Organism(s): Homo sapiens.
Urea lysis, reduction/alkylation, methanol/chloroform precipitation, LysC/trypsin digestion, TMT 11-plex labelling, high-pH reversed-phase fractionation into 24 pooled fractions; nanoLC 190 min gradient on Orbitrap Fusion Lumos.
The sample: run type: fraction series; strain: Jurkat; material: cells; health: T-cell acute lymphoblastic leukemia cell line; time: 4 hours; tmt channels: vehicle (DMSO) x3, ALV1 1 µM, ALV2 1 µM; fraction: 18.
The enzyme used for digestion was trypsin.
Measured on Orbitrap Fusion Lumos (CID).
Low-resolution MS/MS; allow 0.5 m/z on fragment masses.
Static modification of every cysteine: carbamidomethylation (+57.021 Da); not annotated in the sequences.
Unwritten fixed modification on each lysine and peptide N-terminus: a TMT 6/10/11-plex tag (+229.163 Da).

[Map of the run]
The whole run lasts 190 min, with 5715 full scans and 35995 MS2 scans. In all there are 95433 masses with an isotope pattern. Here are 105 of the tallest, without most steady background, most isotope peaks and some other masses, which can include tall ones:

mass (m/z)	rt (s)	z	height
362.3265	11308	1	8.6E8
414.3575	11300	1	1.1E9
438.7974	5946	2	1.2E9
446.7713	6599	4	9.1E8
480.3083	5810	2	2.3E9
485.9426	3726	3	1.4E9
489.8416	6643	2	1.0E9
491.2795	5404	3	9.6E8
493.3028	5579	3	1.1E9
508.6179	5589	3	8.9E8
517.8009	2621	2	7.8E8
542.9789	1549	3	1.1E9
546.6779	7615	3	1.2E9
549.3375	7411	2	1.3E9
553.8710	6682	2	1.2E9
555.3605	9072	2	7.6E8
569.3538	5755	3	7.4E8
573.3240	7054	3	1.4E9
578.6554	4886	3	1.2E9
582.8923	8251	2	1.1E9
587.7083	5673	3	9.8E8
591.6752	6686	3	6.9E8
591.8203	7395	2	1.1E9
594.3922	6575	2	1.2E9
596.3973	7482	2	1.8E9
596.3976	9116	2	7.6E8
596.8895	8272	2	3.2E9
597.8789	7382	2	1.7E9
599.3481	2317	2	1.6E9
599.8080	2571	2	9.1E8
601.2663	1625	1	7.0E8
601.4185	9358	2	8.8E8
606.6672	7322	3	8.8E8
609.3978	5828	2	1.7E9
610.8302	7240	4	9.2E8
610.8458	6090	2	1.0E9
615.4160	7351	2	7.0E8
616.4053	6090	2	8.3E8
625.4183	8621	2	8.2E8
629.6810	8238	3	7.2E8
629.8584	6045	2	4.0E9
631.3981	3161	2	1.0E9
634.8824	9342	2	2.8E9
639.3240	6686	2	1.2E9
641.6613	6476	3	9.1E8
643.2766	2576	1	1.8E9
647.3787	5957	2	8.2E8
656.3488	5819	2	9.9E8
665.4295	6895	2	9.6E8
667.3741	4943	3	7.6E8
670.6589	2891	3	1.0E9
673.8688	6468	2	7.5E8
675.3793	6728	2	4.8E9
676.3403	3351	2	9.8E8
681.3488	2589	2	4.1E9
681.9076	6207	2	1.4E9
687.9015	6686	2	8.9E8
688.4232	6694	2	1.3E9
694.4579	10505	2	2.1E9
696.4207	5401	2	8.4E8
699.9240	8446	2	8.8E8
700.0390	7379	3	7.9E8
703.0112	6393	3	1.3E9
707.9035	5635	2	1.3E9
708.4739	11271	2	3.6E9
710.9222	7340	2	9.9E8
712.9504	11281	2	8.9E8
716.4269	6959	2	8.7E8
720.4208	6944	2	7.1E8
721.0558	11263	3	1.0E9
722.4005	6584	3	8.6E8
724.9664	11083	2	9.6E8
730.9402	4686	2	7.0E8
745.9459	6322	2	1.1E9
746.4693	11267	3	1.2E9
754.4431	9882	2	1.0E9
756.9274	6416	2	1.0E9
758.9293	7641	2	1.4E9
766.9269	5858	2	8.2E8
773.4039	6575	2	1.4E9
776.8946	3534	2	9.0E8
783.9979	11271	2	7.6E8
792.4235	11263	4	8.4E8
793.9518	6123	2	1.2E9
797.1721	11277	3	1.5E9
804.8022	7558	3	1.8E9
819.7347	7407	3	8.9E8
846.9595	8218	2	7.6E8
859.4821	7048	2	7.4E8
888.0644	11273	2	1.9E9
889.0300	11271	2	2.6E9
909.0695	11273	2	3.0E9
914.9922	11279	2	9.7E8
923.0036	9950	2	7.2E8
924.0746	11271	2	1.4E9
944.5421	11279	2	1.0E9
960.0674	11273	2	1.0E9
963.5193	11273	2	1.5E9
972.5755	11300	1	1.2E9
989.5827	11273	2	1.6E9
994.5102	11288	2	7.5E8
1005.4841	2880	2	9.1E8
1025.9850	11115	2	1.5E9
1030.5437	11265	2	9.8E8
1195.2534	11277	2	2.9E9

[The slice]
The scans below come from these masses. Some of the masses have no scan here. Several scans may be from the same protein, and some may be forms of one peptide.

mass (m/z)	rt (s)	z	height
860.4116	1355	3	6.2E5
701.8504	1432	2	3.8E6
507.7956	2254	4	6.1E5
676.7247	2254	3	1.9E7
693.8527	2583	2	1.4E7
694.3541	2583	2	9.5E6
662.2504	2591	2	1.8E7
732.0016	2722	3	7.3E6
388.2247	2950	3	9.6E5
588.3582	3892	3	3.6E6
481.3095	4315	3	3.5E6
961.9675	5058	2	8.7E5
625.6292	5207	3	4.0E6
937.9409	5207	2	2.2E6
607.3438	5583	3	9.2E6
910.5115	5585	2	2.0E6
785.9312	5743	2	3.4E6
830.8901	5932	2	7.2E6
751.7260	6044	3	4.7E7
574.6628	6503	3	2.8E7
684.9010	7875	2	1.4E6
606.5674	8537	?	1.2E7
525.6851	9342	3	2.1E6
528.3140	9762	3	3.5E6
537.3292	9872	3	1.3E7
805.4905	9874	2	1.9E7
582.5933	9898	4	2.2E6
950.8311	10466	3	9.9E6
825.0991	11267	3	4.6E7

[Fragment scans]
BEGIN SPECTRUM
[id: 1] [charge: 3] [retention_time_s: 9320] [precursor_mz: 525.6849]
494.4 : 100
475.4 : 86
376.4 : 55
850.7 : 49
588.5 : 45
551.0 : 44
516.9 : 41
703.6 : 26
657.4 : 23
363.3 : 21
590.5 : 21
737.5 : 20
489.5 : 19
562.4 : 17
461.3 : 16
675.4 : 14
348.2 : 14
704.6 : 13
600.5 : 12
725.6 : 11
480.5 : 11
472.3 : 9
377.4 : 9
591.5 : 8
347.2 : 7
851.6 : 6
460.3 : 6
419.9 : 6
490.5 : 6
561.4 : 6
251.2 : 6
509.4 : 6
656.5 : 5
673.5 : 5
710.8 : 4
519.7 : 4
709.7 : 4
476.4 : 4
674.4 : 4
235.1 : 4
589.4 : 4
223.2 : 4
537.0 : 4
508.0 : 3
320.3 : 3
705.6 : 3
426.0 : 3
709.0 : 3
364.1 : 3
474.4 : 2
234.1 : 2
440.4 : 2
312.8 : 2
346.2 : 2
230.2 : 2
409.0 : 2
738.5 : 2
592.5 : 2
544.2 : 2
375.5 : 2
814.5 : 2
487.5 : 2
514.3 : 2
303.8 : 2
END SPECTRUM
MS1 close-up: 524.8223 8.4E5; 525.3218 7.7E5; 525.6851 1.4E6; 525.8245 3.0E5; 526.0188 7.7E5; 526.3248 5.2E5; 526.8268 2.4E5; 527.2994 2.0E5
Sequence: PLSPILHIVK 99%
Protein: Protein transport protein Sec24B (SEC24B, O95487)
Annotation: {"y4²⁺": 363.3, "y1": 376.4, "y1 isotope": 377.4, "y5²⁺": 419.9, "b6²⁺": 426.0, "b2": 440.4, "y2": 475.4, "b7²⁺": 494.4, "b3-H2O": 509.4, "b8²⁺": 551.0, "y3": 588.5, "y3 isotope": 589.4, "b9²⁺": 600.5, "y4": 725.6, "b5": 737.5, "b5 isotope": 738.5, "b6": 850.7, "b6 isotope": 851.6}

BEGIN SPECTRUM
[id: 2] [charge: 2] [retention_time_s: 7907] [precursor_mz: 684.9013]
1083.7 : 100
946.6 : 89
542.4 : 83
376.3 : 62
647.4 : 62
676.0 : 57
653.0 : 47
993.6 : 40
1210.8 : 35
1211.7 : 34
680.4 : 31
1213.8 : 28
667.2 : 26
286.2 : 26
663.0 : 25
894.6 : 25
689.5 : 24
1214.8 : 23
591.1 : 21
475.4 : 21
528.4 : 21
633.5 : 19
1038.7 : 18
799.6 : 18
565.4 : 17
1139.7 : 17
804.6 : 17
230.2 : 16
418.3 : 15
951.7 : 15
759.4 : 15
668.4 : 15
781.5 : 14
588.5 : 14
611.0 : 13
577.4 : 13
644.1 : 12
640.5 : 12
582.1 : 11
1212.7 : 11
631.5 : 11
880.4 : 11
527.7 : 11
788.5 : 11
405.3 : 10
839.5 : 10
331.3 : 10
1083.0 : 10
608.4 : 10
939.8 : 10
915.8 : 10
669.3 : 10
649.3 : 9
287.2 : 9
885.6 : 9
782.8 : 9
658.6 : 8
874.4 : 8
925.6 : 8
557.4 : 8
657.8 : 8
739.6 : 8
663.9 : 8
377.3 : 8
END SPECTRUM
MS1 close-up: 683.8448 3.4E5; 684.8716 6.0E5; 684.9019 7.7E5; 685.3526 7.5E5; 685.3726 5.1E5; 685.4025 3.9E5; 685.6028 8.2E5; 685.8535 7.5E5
Sequence: GMFDTLVK 99%
Protein: Solute carrier family 25 member 32 (SLC25A32, Q9H2D1)
Annotation: {"b1": 287.2, "y1": 376.3, "y1 isotope": 377.3, "b2": 418.3, "y2": 475.4, "b3": 565.4, "y3": 588.5, "precursor-H2O²⁺": 676.0, "b4": 680.4, "y4": 689.5, "b5": 781.5, "y5": 804.6, "b6": 894.6, "y6": 951.7, "b7": 993.6}

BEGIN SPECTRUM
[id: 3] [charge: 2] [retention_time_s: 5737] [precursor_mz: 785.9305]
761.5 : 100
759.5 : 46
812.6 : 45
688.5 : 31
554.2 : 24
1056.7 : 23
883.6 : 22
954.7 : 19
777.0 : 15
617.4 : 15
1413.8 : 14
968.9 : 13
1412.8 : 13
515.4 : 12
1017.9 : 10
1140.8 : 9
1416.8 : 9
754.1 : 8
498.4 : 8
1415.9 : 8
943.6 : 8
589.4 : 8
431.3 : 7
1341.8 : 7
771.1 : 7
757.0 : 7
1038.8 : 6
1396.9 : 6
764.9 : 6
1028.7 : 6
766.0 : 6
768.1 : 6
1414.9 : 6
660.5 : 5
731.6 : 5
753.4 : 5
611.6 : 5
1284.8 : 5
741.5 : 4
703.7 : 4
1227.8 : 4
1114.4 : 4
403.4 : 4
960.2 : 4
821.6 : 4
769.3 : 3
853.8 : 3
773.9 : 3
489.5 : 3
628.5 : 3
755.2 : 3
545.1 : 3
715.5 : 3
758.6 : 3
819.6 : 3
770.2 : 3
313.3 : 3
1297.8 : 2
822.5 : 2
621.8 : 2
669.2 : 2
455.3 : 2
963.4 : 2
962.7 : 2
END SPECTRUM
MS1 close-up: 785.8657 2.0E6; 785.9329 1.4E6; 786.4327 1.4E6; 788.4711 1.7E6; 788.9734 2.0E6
Sequence: GGSWAAPSLPSGVR 99%
Protein: PWWP domain-containing DNA repair factor 3A (PWWP3A, Q2TAK8)
Annotation: {"y3-H2O": 313.3, "a3": 403.4, "b3": 431.3, "y5-NH3": 498.4, "y5": 515.4, "a4": 589.4, "b4": 617.4, "y6": 628.5, "a5": 660.5, "b5": 688.5, "y7": 715.5, "a6": 731.6, "b6-H2O": 741.5, "b6": 759.5, "precursor-H2O²⁺": 777.0, "y8": 812.6, "y9": 883.6, "b8": 943.6, "y10": 954.7, "a9": 1028.7, "b9-H2O": 1038.8, "b9": 1056.7, "y11": 1140.8, "y12": 1227.8, "y13": 1284.8, "b12": 1297.8, "b13": 1396.9}

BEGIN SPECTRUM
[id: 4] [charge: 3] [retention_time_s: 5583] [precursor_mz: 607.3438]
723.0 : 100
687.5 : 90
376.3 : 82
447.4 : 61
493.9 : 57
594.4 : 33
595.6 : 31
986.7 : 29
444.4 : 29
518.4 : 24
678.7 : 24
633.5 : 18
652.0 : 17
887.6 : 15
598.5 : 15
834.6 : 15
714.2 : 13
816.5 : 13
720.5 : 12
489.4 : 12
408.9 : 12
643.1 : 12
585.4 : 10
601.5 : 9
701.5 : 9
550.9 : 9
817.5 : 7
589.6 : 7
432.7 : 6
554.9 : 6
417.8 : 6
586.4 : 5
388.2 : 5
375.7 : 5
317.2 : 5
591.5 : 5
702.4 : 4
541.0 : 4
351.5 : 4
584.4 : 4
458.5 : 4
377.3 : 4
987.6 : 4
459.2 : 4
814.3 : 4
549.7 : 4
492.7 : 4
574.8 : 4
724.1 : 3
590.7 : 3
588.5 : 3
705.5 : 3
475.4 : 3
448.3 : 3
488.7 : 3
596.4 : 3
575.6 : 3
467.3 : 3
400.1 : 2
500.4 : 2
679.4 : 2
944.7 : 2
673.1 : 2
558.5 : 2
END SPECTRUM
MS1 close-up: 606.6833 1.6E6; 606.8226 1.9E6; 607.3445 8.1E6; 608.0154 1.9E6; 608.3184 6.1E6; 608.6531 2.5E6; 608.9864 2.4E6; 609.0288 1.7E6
Sequence: ATSLVDAVNSDAAK 99%
Protein: Tyrosine-protein kinase ABL1 (ABL1, P00519)
Annotation: {"y1": 376.3, "y1 isotope": 377.3, "b6²⁺ or y6-H2O²⁺": 408.9, "y6²⁺": 417.8, "b7²⁺": 444.4, "y2": 447.4, "y2 isotope": 448.3, "y7²⁺": 467.3, "b3": 489.4, "b8²⁺": 493.9, "y3-H2O": 500.4, "y3": 518.4, "b9²⁺": 550.9, "b4-H2O": 584.4, "b10-H2O²⁺ or b4-NH3": 585.4, "b10²⁺": 594.4, "y4": 633.5, "b11-H2O²⁺": 643.1, "b11²⁺": 652.0, "b12-H2O²⁺": 678.7, "b12²⁺": 687.5, "b5": 701.5, "b13-H2O²⁺": 714.2, "y5": 720.5, "b13²⁺": 723.0, "b6": 816.5, "y6": 834.6, "b7": 887.6, "b8": 986.7, "b8 isotope": 987.6}

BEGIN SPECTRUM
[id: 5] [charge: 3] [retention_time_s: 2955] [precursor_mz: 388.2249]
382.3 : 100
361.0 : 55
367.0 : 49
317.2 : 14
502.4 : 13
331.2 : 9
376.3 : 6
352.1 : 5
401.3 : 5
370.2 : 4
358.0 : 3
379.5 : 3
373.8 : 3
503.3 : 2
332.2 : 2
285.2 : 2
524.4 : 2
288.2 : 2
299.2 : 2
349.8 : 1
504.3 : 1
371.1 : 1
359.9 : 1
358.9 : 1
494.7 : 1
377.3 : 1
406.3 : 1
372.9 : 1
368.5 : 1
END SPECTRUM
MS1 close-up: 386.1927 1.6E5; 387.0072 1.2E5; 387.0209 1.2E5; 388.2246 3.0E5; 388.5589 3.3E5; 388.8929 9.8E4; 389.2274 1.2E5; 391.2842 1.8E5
Sequence: M[Oxidation]FHTLLR 99%
Protein: PH and SEC7 domain-containing protein 4 (PSD4, Q8NDX1)
Annotation: {"b3²⁺": 331.2, "y3": 401.3, "y4": 502.4, "y4 isotope": 503.3}

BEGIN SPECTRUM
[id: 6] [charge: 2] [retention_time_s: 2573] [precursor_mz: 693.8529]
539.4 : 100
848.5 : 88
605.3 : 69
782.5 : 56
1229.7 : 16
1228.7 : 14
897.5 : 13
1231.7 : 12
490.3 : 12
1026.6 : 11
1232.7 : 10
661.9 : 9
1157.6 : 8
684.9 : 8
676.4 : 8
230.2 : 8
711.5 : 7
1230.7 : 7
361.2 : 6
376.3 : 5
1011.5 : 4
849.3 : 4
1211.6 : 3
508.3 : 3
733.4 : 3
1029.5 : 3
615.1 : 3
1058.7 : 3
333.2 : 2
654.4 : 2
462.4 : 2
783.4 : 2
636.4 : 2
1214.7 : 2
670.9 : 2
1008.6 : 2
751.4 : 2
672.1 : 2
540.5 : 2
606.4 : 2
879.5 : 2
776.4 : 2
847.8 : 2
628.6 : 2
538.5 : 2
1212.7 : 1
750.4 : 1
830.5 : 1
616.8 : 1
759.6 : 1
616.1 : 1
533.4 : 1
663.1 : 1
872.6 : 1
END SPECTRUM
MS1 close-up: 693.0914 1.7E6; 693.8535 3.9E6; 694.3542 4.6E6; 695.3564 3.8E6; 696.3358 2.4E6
Sequence: MEDAGDYK 99%
Protein: SLAM family member 5 (CD84, Q9UIB8)
Annotation: {"a1": 333.2, "b1": 361.2, "y1": 376.3, "a2": 462.4, "b2": 490.3, "y2": 539.4, "y2 isotope": 540.5, "b3": 605.3, "b3 isotope": 606.4, "y3-H2O": 636.4, "y3": 654.4, "b4": 676.4, "precursor-H2O²⁺": 684.9, "y4": 711.5, "b5": 733.4, "y5": 782.5, "y5 isotope": 783.4, "b6": 848.5, "b6 isotope": 849.3, "y6-H2O": 879.5, "y6": 897.5, "y7-H2O": 1008.6, "b7": 1011.5, "y7": 1026.6}

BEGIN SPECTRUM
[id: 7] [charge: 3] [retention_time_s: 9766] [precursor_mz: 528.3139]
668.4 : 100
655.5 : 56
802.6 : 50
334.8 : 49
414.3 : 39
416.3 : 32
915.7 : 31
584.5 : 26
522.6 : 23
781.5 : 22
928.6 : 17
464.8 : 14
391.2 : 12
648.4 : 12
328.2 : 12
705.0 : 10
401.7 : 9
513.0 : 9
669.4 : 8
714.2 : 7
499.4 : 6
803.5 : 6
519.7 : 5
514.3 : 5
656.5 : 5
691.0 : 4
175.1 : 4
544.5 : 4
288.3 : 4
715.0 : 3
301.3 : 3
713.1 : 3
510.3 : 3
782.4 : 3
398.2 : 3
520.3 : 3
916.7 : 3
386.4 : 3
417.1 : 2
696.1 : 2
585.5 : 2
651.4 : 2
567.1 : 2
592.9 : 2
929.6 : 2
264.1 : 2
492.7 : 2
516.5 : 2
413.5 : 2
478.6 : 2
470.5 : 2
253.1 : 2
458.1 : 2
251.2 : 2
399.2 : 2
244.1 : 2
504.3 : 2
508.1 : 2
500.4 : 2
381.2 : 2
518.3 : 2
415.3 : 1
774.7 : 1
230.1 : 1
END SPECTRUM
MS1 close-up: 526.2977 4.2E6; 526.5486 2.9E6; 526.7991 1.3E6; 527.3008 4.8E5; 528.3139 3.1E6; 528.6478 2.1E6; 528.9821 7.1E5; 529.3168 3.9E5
Sequence: AIIQFLHDQLR 99%
Protein: Small glutamine-rich tetratricopeptide repeat-containing protein alpha (SGTA, O43765)
Annotation: {"y1": 175.1, "y2": 288.3, "b1": 301.3, "b4²⁺": 328.2, "y5²⁺": 334.8, "a2": 386.4, "y6²⁺": 391.2, "b5²⁺": 401.7, "b2": 414.3, "b2 isotope": 415.3, "y3": 416.3, "y3 isotope": 417.1, "y7²⁺": 464.8, "a3": 499.4, "precursor-H2O³⁺": 522.6, "b8²⁺": 584.5, "b9²⁺": 648.4, "y5-NH3": 651.4, "b4": 655.5, "b4 isotope": 656.5, "y5": 668.4, "y5 isotope": 669.4, "b10²⁺": 705.0, "y6": 781.5, "y6 isotope": 782.4, "b5": 802.6, "b5 isotope": 803.5, "b6": 915.7, "b6 isotope": 916.7, "y7": 928.6, "y7 isotope": 929.6}

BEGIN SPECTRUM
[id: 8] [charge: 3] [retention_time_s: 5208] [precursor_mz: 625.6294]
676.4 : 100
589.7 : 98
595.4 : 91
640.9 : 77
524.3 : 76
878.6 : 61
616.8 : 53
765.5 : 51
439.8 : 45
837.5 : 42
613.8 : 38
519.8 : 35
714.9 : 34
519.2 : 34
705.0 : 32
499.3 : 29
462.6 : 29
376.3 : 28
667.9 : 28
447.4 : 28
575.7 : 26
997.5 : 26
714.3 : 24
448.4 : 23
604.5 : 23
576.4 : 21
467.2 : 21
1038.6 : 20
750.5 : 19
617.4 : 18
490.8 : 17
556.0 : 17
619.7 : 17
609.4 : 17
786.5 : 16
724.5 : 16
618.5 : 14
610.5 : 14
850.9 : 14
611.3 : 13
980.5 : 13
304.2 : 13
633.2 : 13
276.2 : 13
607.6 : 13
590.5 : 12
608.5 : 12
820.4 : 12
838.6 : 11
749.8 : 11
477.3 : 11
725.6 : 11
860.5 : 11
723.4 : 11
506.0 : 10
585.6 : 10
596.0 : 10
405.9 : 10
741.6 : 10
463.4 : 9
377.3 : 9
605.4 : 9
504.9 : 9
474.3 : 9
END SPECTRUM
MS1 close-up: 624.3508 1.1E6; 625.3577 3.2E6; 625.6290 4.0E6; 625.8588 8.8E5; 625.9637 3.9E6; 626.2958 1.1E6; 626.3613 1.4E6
Sequence: QMEFLCNQAGYER 99%
Protein: NGFI-A-binding protein 1 (NAB1, Q13506)
Annotation: {"y2": 304.2, "y3": 467.2, "y8²⁺": 499.3, "b6²⁺": 519.8, "y4": 524.3, "y9²⁺": 556.0, "y5": 595.4, "precursor-H2O³⁺": 619.7, "b8²⁺": 640.9, "b9²⁺": 676.4, "b10²⁺": 705.0, "y6": 723.4, "b4": 765.5, "b11²⁺": 786.5, "y7": 837.5, "y7 isotope": 838.6, "b12²⁺": 850.9, "b5": 878.6, "y8-NH3": 980.5, "y8": 997.5, "b6": 1038.6}

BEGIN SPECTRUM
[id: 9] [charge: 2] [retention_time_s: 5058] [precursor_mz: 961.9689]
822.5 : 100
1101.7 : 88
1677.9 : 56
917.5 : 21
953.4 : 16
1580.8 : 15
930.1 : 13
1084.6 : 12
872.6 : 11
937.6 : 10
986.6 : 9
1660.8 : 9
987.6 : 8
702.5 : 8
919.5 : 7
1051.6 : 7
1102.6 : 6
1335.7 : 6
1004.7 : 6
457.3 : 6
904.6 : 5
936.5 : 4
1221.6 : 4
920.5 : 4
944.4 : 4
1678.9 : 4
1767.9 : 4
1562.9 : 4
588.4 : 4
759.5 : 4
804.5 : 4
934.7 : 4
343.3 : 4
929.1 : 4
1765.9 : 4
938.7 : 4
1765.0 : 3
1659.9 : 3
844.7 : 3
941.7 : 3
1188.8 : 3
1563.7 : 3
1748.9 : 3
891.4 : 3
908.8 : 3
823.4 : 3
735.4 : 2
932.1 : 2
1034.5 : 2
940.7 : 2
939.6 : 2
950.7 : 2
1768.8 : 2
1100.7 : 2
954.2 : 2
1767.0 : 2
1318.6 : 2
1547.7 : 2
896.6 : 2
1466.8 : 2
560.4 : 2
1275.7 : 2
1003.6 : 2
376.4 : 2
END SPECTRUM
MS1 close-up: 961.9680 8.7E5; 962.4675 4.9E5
Sequence: INMNGINN[Deamidated]SSGMVDAR 98%
Protein: Ubiquitin-conjugating enzyme E2 variant 2 (UBE2V2, Q15819)
Annotation: {"b1": 343.3, "b2": 457.3, "a3": 560.4, "b3": 588.4, "b4": 702.5, "y7": 735.4, "b5": 759.5, "y8-H2O": 804.5, "y8": 822.5, "y8 isotope": 823.4, "a6": 844.7, "b6": 872.6, "y9-H2O": 919.5, "y9": 937.6, "y9 isotope": 938.7, "precursor-H2O²⁺": 953.4, "b7": 986.6, "y10-NH3": 1034.5, "y10": 1051.6, "b8-NH3": 1084.6, "b8": 1101.7, "b8 isotope": 1102.6, "b9": 1188.8, "y12": 1221.6, "b10": 1275.7, "y13": 1335.7, "y14": 1466.8, "b13": 1562.9, "y15": 1580.8, "b14-H2O": 1659.9, "b14-NH3": 1660.8, "b14": 1677.9, "b14 isotope": 1678.9, "b15": 1748.9}

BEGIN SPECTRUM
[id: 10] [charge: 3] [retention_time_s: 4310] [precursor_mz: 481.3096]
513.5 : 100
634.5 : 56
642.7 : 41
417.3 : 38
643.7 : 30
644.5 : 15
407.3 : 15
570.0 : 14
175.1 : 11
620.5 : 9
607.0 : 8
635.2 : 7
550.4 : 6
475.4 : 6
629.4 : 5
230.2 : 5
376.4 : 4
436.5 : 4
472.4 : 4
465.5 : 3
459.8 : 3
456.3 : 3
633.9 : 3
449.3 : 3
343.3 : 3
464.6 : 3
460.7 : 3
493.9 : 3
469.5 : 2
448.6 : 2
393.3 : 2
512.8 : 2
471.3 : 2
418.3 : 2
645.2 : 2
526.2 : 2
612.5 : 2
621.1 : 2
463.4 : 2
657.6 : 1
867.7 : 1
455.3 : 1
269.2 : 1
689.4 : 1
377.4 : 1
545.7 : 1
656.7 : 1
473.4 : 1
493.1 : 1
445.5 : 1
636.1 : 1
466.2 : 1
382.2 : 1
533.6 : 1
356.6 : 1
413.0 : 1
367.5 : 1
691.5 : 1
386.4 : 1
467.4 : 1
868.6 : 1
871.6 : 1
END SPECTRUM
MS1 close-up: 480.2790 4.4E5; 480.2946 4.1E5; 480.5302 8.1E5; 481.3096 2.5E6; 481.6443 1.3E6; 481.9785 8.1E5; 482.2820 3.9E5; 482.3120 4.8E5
Sequence: LLKPDIER 99%
Protein: Transcription elongation factor, mitochondrial (TEFM, Q96QE5)
Annotation: {"y1": 175.1, "b1": 343.3, "b3²⁺": 407.3, "y3": 417.3, "y3 isotope": 418.3, "b2": 456.3, "precursor-H2O³⁺": 475.4, "y6²⁺": 493.9, "b5²⁺": 513.5, "y7²⁺": 550.4, "b6²⁺": 570.0, "y5": 629.4, "b7²⁺": 634.5}

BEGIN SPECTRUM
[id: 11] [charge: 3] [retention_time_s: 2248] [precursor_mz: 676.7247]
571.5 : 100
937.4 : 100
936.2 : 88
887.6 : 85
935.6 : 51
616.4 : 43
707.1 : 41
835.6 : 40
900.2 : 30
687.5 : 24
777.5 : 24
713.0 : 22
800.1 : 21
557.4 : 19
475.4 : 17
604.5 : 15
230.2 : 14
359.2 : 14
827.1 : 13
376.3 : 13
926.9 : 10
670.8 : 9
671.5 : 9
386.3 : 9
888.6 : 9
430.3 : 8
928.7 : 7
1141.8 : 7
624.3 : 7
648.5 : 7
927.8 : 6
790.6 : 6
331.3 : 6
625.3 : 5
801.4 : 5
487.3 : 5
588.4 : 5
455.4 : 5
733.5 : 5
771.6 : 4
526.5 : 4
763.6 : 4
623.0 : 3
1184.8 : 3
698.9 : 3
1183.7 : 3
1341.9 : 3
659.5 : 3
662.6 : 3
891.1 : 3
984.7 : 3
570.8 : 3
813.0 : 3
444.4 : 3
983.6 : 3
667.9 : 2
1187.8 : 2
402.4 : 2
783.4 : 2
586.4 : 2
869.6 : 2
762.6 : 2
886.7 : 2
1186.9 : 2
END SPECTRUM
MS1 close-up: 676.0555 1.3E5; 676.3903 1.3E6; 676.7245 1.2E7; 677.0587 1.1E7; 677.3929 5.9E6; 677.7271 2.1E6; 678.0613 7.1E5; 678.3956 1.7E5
Sequence: EAGEAPKPGEEVK 99%
Protein: PH and SEC7 domain-containing protein 4 (PSD4, Q8NDX1)
Annotation: {"a1": 331.3, "b1": 359.2, "y1": 376.3, "a2": 402.4, "b2": 430.3, "y6²⁺": 444.4, "y2": 475.4, "b3": 487.3, "y12³⁺": 557.4, "b7²⁺": 571.5, "y3-H2O": 586.4, "a4": 588.4, "y3": 604.5, "b4": 616.4, "y7²⁺": 623.0, "b9²⁺": 648.5, "a5": 659.5, "y8-H2O²⁺": 662.6, "precursor-H2O³⁺": 670.8, "y8²⁺": 671.5, "b5": 687.5, "y9²⁺": 707.1, "b10²⁺": 713.0, "y4": 733.5, "y10-H2O²⁺": 762.6, "y10²⁺": 771.6, "b11²⁺": 777.5, "y5": 790.6, "y11²⁺": 800.1, "b12²⁺": 827.1, "y12²⁺": 835.6, "y6-H2O": 869.6, "y6": 887.6, "y6 isotope": 888.6, "b7": 1141.8, "y8": 1341.9}

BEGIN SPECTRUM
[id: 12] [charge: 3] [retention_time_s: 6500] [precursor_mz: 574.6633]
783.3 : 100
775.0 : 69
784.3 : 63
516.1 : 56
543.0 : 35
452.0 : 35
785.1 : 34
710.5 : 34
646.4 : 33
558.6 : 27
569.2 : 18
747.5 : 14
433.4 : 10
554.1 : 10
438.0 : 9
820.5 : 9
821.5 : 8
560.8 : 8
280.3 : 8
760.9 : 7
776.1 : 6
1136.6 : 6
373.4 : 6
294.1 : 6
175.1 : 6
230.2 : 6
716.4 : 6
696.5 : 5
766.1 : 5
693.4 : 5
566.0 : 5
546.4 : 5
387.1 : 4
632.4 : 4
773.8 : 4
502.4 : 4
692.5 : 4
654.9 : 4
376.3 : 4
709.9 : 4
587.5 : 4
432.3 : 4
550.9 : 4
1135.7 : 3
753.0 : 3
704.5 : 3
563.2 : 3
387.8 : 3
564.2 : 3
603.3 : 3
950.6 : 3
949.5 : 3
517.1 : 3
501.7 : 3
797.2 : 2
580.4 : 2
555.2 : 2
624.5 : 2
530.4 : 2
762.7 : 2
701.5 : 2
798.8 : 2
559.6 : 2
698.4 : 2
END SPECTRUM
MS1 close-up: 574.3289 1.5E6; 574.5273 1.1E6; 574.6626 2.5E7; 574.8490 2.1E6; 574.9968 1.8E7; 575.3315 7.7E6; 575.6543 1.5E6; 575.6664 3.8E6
Sequence: KWEQIFQER 99%
Protein: E3 ubiquitin-protein ligase RNF169 (RNF169, Q8NCN4)
Annotation: {"y1": 175.1, "y3": 432.3, "b3²⁺": 452.0, "b4²⁺": 516.1, "b1": 587.5, "b6²⁺": 646.4, "y5": 692.5, "b7²⁺": 709.9, "y6": 820.5, "y7": 949.5, "y8": 1135.7}

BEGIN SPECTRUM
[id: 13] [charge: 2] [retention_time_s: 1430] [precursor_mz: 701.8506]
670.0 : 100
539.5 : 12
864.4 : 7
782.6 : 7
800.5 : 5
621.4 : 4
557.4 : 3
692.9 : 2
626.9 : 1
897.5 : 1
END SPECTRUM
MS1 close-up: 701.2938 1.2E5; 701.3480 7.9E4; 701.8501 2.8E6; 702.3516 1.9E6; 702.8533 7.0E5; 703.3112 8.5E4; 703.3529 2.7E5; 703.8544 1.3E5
Compared with scan 6, the neutral mass is about 16.00 Da heavier. The peaks in common include that scan's y2, y5 and y6. Moved by the same mass: that scan's b3 to 621.4, b6 to 864.4.
Sequence: M[Oxidation]EDAGDYK 90%
Protein: SLAM family member 5 (CD84, Q9UIB8)
Annotation: {"y2": 539.5, "b3": 621.4, "y5": 782.6, "b6": 864.4, "y6": 897.5}

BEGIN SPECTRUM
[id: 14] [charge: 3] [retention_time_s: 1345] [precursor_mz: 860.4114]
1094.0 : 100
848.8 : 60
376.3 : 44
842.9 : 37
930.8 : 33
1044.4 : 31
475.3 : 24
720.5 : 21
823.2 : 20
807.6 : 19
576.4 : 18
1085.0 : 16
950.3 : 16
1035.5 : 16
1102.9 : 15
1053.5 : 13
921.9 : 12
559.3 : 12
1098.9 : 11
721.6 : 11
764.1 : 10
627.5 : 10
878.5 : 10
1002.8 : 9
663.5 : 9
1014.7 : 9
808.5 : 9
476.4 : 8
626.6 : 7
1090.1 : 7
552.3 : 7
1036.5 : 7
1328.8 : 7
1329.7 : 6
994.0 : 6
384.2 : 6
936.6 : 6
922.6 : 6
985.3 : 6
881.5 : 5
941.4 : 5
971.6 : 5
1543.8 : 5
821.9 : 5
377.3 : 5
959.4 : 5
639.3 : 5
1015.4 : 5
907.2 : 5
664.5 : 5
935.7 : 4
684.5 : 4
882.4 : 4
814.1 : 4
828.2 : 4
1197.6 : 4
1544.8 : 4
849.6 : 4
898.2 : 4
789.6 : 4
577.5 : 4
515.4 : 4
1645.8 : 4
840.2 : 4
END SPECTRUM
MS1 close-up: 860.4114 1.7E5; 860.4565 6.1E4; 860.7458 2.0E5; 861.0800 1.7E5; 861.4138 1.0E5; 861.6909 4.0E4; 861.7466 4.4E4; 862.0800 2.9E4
Sequence: unassigned

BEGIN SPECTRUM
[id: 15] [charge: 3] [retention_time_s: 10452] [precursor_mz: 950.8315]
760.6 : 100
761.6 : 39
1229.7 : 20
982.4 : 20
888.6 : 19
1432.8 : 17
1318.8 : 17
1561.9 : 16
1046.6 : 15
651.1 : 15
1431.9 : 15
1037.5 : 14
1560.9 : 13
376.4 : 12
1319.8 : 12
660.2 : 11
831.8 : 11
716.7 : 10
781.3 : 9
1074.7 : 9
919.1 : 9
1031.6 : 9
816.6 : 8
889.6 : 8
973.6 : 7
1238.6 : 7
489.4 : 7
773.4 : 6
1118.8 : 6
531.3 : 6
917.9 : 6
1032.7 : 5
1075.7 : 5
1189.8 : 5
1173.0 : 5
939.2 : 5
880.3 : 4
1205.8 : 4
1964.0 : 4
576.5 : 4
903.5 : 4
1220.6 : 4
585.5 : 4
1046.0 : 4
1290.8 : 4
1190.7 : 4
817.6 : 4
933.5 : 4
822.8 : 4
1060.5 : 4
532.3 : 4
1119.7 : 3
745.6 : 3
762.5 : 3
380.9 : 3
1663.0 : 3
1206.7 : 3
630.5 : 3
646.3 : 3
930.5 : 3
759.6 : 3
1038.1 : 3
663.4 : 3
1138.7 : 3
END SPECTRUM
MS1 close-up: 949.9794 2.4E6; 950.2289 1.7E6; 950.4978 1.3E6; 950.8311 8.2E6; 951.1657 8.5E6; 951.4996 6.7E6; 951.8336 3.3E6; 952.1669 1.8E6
Sequence: WTLDASQSSLLETDGEQPSSLK 99%
Protein: PH and SEC7 domain-containing protein 4 (PSD4, Q8NDX1)
Annotation: {"y1": 376.4, "y5²⁺": 380.9, "y3": 576.5, "b3": 630.5, "b10²⁺": 660.2, "y4": 663.4, "b11²⁺": 716.7, "b4": 745.6, "y5": 760.6, "y5 isotope": 761.6, "b12²⁺": 781.3, "b5": 816.6, "b5 isotope": 817.6, "b13-H2O²⁺": 822.8, "b13²⁺": 831.8, "b14-H2O²⁺": 880.3, "y6": 888.6, "y6 isotope": 889.6, "b6": 903.5, "b16²⁺": 982.4, "b7": 1031.6, "b7 isotope": 1032.7, "b17²⁺": 1046.0, "y8": 1074.7, "y8 isotope": 1075.7, "b8": 1118.8, "b8 isotope": 1119.7, "y9": 1189.8, "y9 isotope": 1190.7, "b9": 1205.8, "b9 isotope": 1206.7, "y10": 1290.8, "b10": 1318.8, "b10 isotope": 1319.8, "b11": 1431.9, "b12": 1560.9, "b12 isotope": 1561.9}

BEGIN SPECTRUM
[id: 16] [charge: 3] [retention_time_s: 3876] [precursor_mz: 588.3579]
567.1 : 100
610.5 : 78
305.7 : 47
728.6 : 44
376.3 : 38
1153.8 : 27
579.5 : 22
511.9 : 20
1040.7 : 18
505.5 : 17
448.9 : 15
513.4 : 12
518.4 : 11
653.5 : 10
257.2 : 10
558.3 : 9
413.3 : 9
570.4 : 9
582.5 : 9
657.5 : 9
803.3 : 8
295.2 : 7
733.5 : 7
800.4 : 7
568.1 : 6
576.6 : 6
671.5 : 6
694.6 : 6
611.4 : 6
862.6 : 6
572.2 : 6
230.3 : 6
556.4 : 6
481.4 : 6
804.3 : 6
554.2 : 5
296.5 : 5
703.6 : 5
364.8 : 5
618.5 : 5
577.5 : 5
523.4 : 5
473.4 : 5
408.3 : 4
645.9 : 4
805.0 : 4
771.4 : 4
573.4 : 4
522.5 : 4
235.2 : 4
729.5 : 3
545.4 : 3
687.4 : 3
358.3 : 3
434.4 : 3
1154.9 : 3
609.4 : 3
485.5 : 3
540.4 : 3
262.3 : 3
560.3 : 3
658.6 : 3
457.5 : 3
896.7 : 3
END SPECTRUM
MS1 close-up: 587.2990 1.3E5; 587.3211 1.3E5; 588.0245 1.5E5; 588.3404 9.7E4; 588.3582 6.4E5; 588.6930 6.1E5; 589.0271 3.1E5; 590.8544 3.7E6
Sequence: QVTVAPASGLPHK 99%
Protein: Tyrosine-protein kinase ABL1 (ABL1, P00519)
Annotation: {"y2²⁺": 257.2, "y3²⁺": 305.7, "y1": 376.3, "b6²⁺": 413.3, "y6²⁺": 434.4, "b7²⁺": 448.9, "b2": 457.5, "b9-H2O²⁺": 511.9, "y2": 513.4, "y8²⁺": 518.4, "b3-H2O": 540.4, "b3": 558.3, "precursor-H2O³⁺": 582.5, "y3": 610.5, "y3 isotope": 611.4, "b4": 657.5, "b4 isotope": 658.6, "y12²⁺": 703.6, "b5": 728.6, "b5 isotope": 729.5, "b7": 896.7, "b9": 1040.7, "b10": 1153.8, "b10 isotope": 1154.9}

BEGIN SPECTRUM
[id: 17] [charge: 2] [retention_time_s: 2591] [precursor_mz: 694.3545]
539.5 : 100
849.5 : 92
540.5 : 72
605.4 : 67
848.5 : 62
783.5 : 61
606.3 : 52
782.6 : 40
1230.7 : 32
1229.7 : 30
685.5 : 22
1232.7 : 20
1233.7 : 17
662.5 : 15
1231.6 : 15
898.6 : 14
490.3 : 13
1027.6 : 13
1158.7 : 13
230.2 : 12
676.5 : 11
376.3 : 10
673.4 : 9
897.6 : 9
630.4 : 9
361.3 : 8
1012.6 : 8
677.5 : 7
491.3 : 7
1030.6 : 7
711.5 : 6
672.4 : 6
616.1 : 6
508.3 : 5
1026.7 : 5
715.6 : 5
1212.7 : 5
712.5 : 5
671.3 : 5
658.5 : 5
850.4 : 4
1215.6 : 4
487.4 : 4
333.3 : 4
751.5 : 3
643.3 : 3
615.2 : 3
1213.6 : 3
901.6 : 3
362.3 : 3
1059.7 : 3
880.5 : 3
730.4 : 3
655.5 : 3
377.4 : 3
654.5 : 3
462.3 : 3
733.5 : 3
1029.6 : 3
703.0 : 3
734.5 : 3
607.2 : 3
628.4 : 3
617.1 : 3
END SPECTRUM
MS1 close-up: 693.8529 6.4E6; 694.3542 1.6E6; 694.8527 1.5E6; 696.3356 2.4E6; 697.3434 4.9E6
Sequence: MEDAGDYK isolated at M+1 99%
Protein: SLAM family member 5 (CD84, Q9UIB8)
Annotation: {"a1": 333.3, "b1": 361.3, "y1": 376.3, "y1 isotope": 377.4, "a2": 462.3, "b2": 490.3, "y2": 539.5, "b3": 605.4, "y3": 654.5, "b4-H2O": 658.5, "b4": 676.5, "y4": 711.5, "b5-H2O": 715.6, "b5": 733.5, "y5": 782.6, "b6": 848.5, "y6-NH3": 880.5, "y6": 897.6, "y7": 1026.7}

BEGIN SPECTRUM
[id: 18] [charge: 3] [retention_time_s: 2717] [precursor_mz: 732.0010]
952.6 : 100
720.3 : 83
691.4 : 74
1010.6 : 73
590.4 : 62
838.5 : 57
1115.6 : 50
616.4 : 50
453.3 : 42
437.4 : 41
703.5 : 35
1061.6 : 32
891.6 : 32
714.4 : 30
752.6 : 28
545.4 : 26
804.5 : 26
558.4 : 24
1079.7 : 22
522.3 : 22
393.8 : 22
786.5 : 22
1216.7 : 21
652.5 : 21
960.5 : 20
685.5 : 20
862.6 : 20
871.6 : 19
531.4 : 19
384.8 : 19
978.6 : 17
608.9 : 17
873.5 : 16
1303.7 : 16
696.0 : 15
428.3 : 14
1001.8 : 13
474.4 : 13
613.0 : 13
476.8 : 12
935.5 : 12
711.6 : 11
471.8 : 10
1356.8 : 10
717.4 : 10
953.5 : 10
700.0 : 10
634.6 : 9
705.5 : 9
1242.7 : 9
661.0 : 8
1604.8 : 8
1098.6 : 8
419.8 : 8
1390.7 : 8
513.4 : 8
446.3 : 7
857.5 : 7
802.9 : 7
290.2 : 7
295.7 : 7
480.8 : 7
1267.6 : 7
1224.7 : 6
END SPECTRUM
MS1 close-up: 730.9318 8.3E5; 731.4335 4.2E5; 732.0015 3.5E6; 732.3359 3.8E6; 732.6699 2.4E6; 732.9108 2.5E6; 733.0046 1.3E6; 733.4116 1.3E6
Sequence: DEAASTSSTYNFTHYDR 99%
Protein: BLOC-3 complex member HPS4 (HPS4, Q9NQG7)
Annotation: {"y2": 290.2, "y4²⁺": 295.7, "y6²⁺": 419.8, "y3": 453.3, "b2": 474.4, "y7²⁺": 476.8, "b8-H2O²⁺": 480.8, "b9-H2O²⁺": 531.4, "b3": 545.4, "y8²⁺": 558.4, "y4": 590.4, "y9²⁺": 608.9, "b10-H2O²⁺": 613.0, "b4": 616.4, "y10²⁺": 652.5, "b5-H2O": 685.5, "y5": 691.4, "y11²⁺": 696.0, "b5": 703.5, "b12²⁺": 752.6, "b6-H2O": 786.5, "b13²⁺": 802.9, "b6": 804.5, "y6": 838.5, "b14-H2O²⁺": 862.6, "b14²⁺": 871.6, "b7-H2O": 873.5, "b7": 891.6, "y7-NH3": 935.5, "y7": 952.6, "y7 isotope": 953.5, "b8-H2O": 960.5, "b8": 978.6, "b16²⁺": 1010.6, "b9-H2O": 1061.6, "b9": 1079.7, "y8-NH3": 1098.6, "y8": 1115.6, "y9": 1216.7, "b10-H2O": 1224.7, "b10": 1242.7, "y10": 1303.7, "b11": 1356.8, "y11": 1390.7, "b13": 1604.8}

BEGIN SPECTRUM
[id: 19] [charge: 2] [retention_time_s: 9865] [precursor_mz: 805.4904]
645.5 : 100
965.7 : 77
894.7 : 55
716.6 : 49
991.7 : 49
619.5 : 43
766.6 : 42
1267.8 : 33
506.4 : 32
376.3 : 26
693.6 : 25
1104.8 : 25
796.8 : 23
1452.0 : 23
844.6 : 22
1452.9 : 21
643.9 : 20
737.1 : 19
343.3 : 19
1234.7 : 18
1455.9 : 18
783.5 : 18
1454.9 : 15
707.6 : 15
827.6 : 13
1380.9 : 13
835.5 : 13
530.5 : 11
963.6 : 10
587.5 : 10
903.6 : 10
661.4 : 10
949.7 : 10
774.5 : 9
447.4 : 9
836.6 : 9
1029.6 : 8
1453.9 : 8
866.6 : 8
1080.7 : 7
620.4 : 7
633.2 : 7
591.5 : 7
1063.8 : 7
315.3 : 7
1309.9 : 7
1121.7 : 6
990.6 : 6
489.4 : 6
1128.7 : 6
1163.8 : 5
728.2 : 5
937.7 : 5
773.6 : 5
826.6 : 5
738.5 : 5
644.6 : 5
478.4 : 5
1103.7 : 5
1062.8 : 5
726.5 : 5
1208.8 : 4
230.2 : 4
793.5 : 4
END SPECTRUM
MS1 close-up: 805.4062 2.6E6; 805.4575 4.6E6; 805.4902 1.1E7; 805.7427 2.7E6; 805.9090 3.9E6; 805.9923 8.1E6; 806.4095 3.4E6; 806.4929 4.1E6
Sequence: LYLFQAPTAK 99%
Protein: PH and SEC7 domain-containing protein 4 (PSD4, Q8NDX1)
Annotation: {"a1": 315.3, "b1": 343.3, "y1": 376.3, "y2": 447.4, "a2": 478.4, "b2-NH3": 489.4, "b2": 506.4, "y3-H2O": 530.5, "a3": 591.5, "b3": 619.5, "b3 isotope": 620.4, "y4": 645.5, "y5": 716.6, "a4": 738.5, "b4": 766.6, "precursor-H2O²⁺": 796.8, "y6-H2O": 826.6, "y6-NH3": 827.6, "y6": 844.6, "a5": 866.6, "b5": 894.7, "a6": 937.7, "b6": 965.7, "y7": 991.7, "b7": 1062.8, "y8": 1104.8, "b8": 1163.8, "b9": 1234.7, "y9": 1267.8}

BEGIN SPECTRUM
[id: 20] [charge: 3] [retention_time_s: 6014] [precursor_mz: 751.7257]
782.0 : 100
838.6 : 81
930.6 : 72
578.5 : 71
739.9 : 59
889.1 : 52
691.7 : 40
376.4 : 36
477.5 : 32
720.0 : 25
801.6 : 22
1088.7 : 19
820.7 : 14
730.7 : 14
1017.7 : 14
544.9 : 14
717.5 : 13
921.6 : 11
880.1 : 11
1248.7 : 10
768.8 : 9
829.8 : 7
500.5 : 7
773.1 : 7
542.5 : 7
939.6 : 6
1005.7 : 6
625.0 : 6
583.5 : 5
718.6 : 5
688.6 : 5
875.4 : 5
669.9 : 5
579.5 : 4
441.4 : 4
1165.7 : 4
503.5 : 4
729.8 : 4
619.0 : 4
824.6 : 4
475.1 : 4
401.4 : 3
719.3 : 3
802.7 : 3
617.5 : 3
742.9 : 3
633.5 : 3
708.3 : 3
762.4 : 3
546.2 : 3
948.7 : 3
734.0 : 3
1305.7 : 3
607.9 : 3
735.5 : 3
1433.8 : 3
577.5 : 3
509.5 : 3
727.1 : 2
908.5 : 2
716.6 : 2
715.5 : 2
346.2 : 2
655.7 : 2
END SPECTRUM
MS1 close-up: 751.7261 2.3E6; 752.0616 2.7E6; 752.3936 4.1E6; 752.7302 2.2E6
Sequence: CINALSEACGQEITTK 99%
Protein: Serine/threonine-protein phosphatase 2A 65 kDa regulatory subunit A beta isoform (PPP2R1B, P30154)
Annotation: {"y1": 376.4, "y2": 477.5, "b2": 503.5, "b8²⁺": 544.9, "y3": 578.5, "y3 isotope": 579.5, "y8²⁺": 583.5, "b3": 617.5, "y9²⁺": 619.0, "b9²⁺": 625.0, "b4": 688.6, "y4": 691.7, "b11²⁺": 717.5, "y11²⁺": 727.1, "b12-H2O²⁺": 773.1, "b12²⁺": 782.0, "b5": 801.6, "y5": 820.7, "b13²⁺": 838.6, "b14-H2O²⁺": 880.1, "b14²⁺": 889.1, "b15-H2O²⁺": 930.6, "b15²⁺": 939.6, "y6": 948.7, "y7": 1005.7, "b7": 1017.7, "b8": 1088.7, "y8": 1165.7, "b9": 1248.7, "b10": 1305.7, "b11": 1433.8}

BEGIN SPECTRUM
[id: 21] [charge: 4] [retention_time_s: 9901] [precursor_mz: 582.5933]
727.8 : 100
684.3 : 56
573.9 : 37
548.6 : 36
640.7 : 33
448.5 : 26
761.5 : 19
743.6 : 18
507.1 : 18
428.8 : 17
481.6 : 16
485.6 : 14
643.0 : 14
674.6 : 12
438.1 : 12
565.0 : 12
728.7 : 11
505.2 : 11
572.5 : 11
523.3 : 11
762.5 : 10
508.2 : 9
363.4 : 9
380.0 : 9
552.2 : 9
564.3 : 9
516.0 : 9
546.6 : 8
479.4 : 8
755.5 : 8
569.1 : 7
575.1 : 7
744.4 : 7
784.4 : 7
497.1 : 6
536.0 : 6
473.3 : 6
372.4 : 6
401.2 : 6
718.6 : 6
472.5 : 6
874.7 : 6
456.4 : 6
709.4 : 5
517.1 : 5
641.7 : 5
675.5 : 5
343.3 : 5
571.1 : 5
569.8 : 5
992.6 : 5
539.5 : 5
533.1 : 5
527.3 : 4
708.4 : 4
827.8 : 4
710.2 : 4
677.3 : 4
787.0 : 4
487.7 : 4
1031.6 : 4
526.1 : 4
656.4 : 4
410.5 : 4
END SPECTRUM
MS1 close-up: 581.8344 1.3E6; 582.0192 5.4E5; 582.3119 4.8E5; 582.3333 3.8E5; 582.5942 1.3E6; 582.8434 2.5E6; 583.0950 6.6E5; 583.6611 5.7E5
Sequence: LPFSSLSSLASLHKPER 99%
Protein: E3 ubiquitin-protein ligase RNF169 (RNF169, Q8NCN4)
Annotation: {"b1": 343.3, "y4²⁺": 380.0, "y3": 401.2, "y5²⁺": 448.5, "y11³⁺": 485.6, "b8-H2O²⁺": 516.0, "y12³⁺": 523.3, "y7²⁺": 548.6, "y13³⁺": 552.2, "b9-H2O²⁺": 572.5, "y9²⁺": 640.7, "y10²⁺": 684.3, "y11²⁺": 727.8, "b5-H2O": 743.6, "b5-H2O isotope": 744.4, "b5": 761.5, "b5 isotope": 762.5, "b6": 874.7}

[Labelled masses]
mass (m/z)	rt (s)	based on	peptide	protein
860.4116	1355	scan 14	unknown	-
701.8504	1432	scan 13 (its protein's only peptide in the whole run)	M[Oxidation]EDAGDYK	CD84 (rests on one peptide)
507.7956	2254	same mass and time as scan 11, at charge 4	EAGEAPKPGEEVK	PSD4
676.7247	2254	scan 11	EAGEAPKPGEEVK	PSD4
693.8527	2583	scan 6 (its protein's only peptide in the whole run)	MEDAGDYK	CD84 (rests on one peptide)
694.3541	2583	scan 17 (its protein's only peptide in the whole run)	MEDAGDYK isolated at M+1	CD84 (rests on one peptide)
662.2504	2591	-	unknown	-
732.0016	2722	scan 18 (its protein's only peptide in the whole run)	DEAASTSSTYNFTHYDR	HPS4 (rests on one peptide)
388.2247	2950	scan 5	M[Oxidation]FHTLLR	PSD4
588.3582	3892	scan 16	QVTVAPASGLPHK	ABL1
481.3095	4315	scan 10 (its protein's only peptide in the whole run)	LLKPDIER	TEFM (rests on one peptide)
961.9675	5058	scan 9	INMNGINN[Deamidated]SSGMVDAR	UBE2V2
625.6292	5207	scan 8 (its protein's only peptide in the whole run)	QMEFLCNQAGYER	NAB1 (rests on one peptide)
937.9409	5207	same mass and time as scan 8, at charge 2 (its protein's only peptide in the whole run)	QMEFLCNQAGYER	NAB1 (rests on one peptide)
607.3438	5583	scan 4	ATSLVDAVNSDAAK	ABL1
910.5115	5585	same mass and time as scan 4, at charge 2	ATSLVDAVNSDAAK	ABL1
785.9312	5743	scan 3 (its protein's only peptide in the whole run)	GGSWAAPSLPSGVR	PWWP3A (rests on one peptide)
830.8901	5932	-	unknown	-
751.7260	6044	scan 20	CINALSEACGQEITTK	PPP2R1B
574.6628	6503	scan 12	KWEQIFQER	RNF169
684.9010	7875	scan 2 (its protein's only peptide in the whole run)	GMFDTLVK	SLC25A32 (rests on one peptide)
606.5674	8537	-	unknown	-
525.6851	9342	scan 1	PLSPILHIVK	SEC24B
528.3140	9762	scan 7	AIIQFLHDQLR	SGTA
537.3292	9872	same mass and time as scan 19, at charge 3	LYLFQAPTAK	PSD4
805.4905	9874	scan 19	LYLFQAPTAK	PSD4
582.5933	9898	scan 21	LPFSSLSSLASLHKPER	RNF169
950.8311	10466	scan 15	WTLDASQSSLLETDGEQPSSLK	PSD4
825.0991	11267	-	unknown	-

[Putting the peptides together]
- Scans 4 and 16: 2 peptides of Tyrosine-protein kinase ABL1 (ABL1, P00519). These scans cover residues 821-833 and 934-947 of its 1130 residues.
- Scans 5, 11, 15 and 19: 4 peptides of PH and SEC7 domain-containing protein 4 (PSD4, Q8NDX1). These scans cover residues 483-504, 507-519, 805-811 and 869-878 of its 1056 residues.
- Scans 12 and 21: 2 peptides of E3 ubiquitin-protein ligase RNF169 (RNF169, Q8NCN4). These scans cover residues 349-365 and 433-441 of its 708 residues.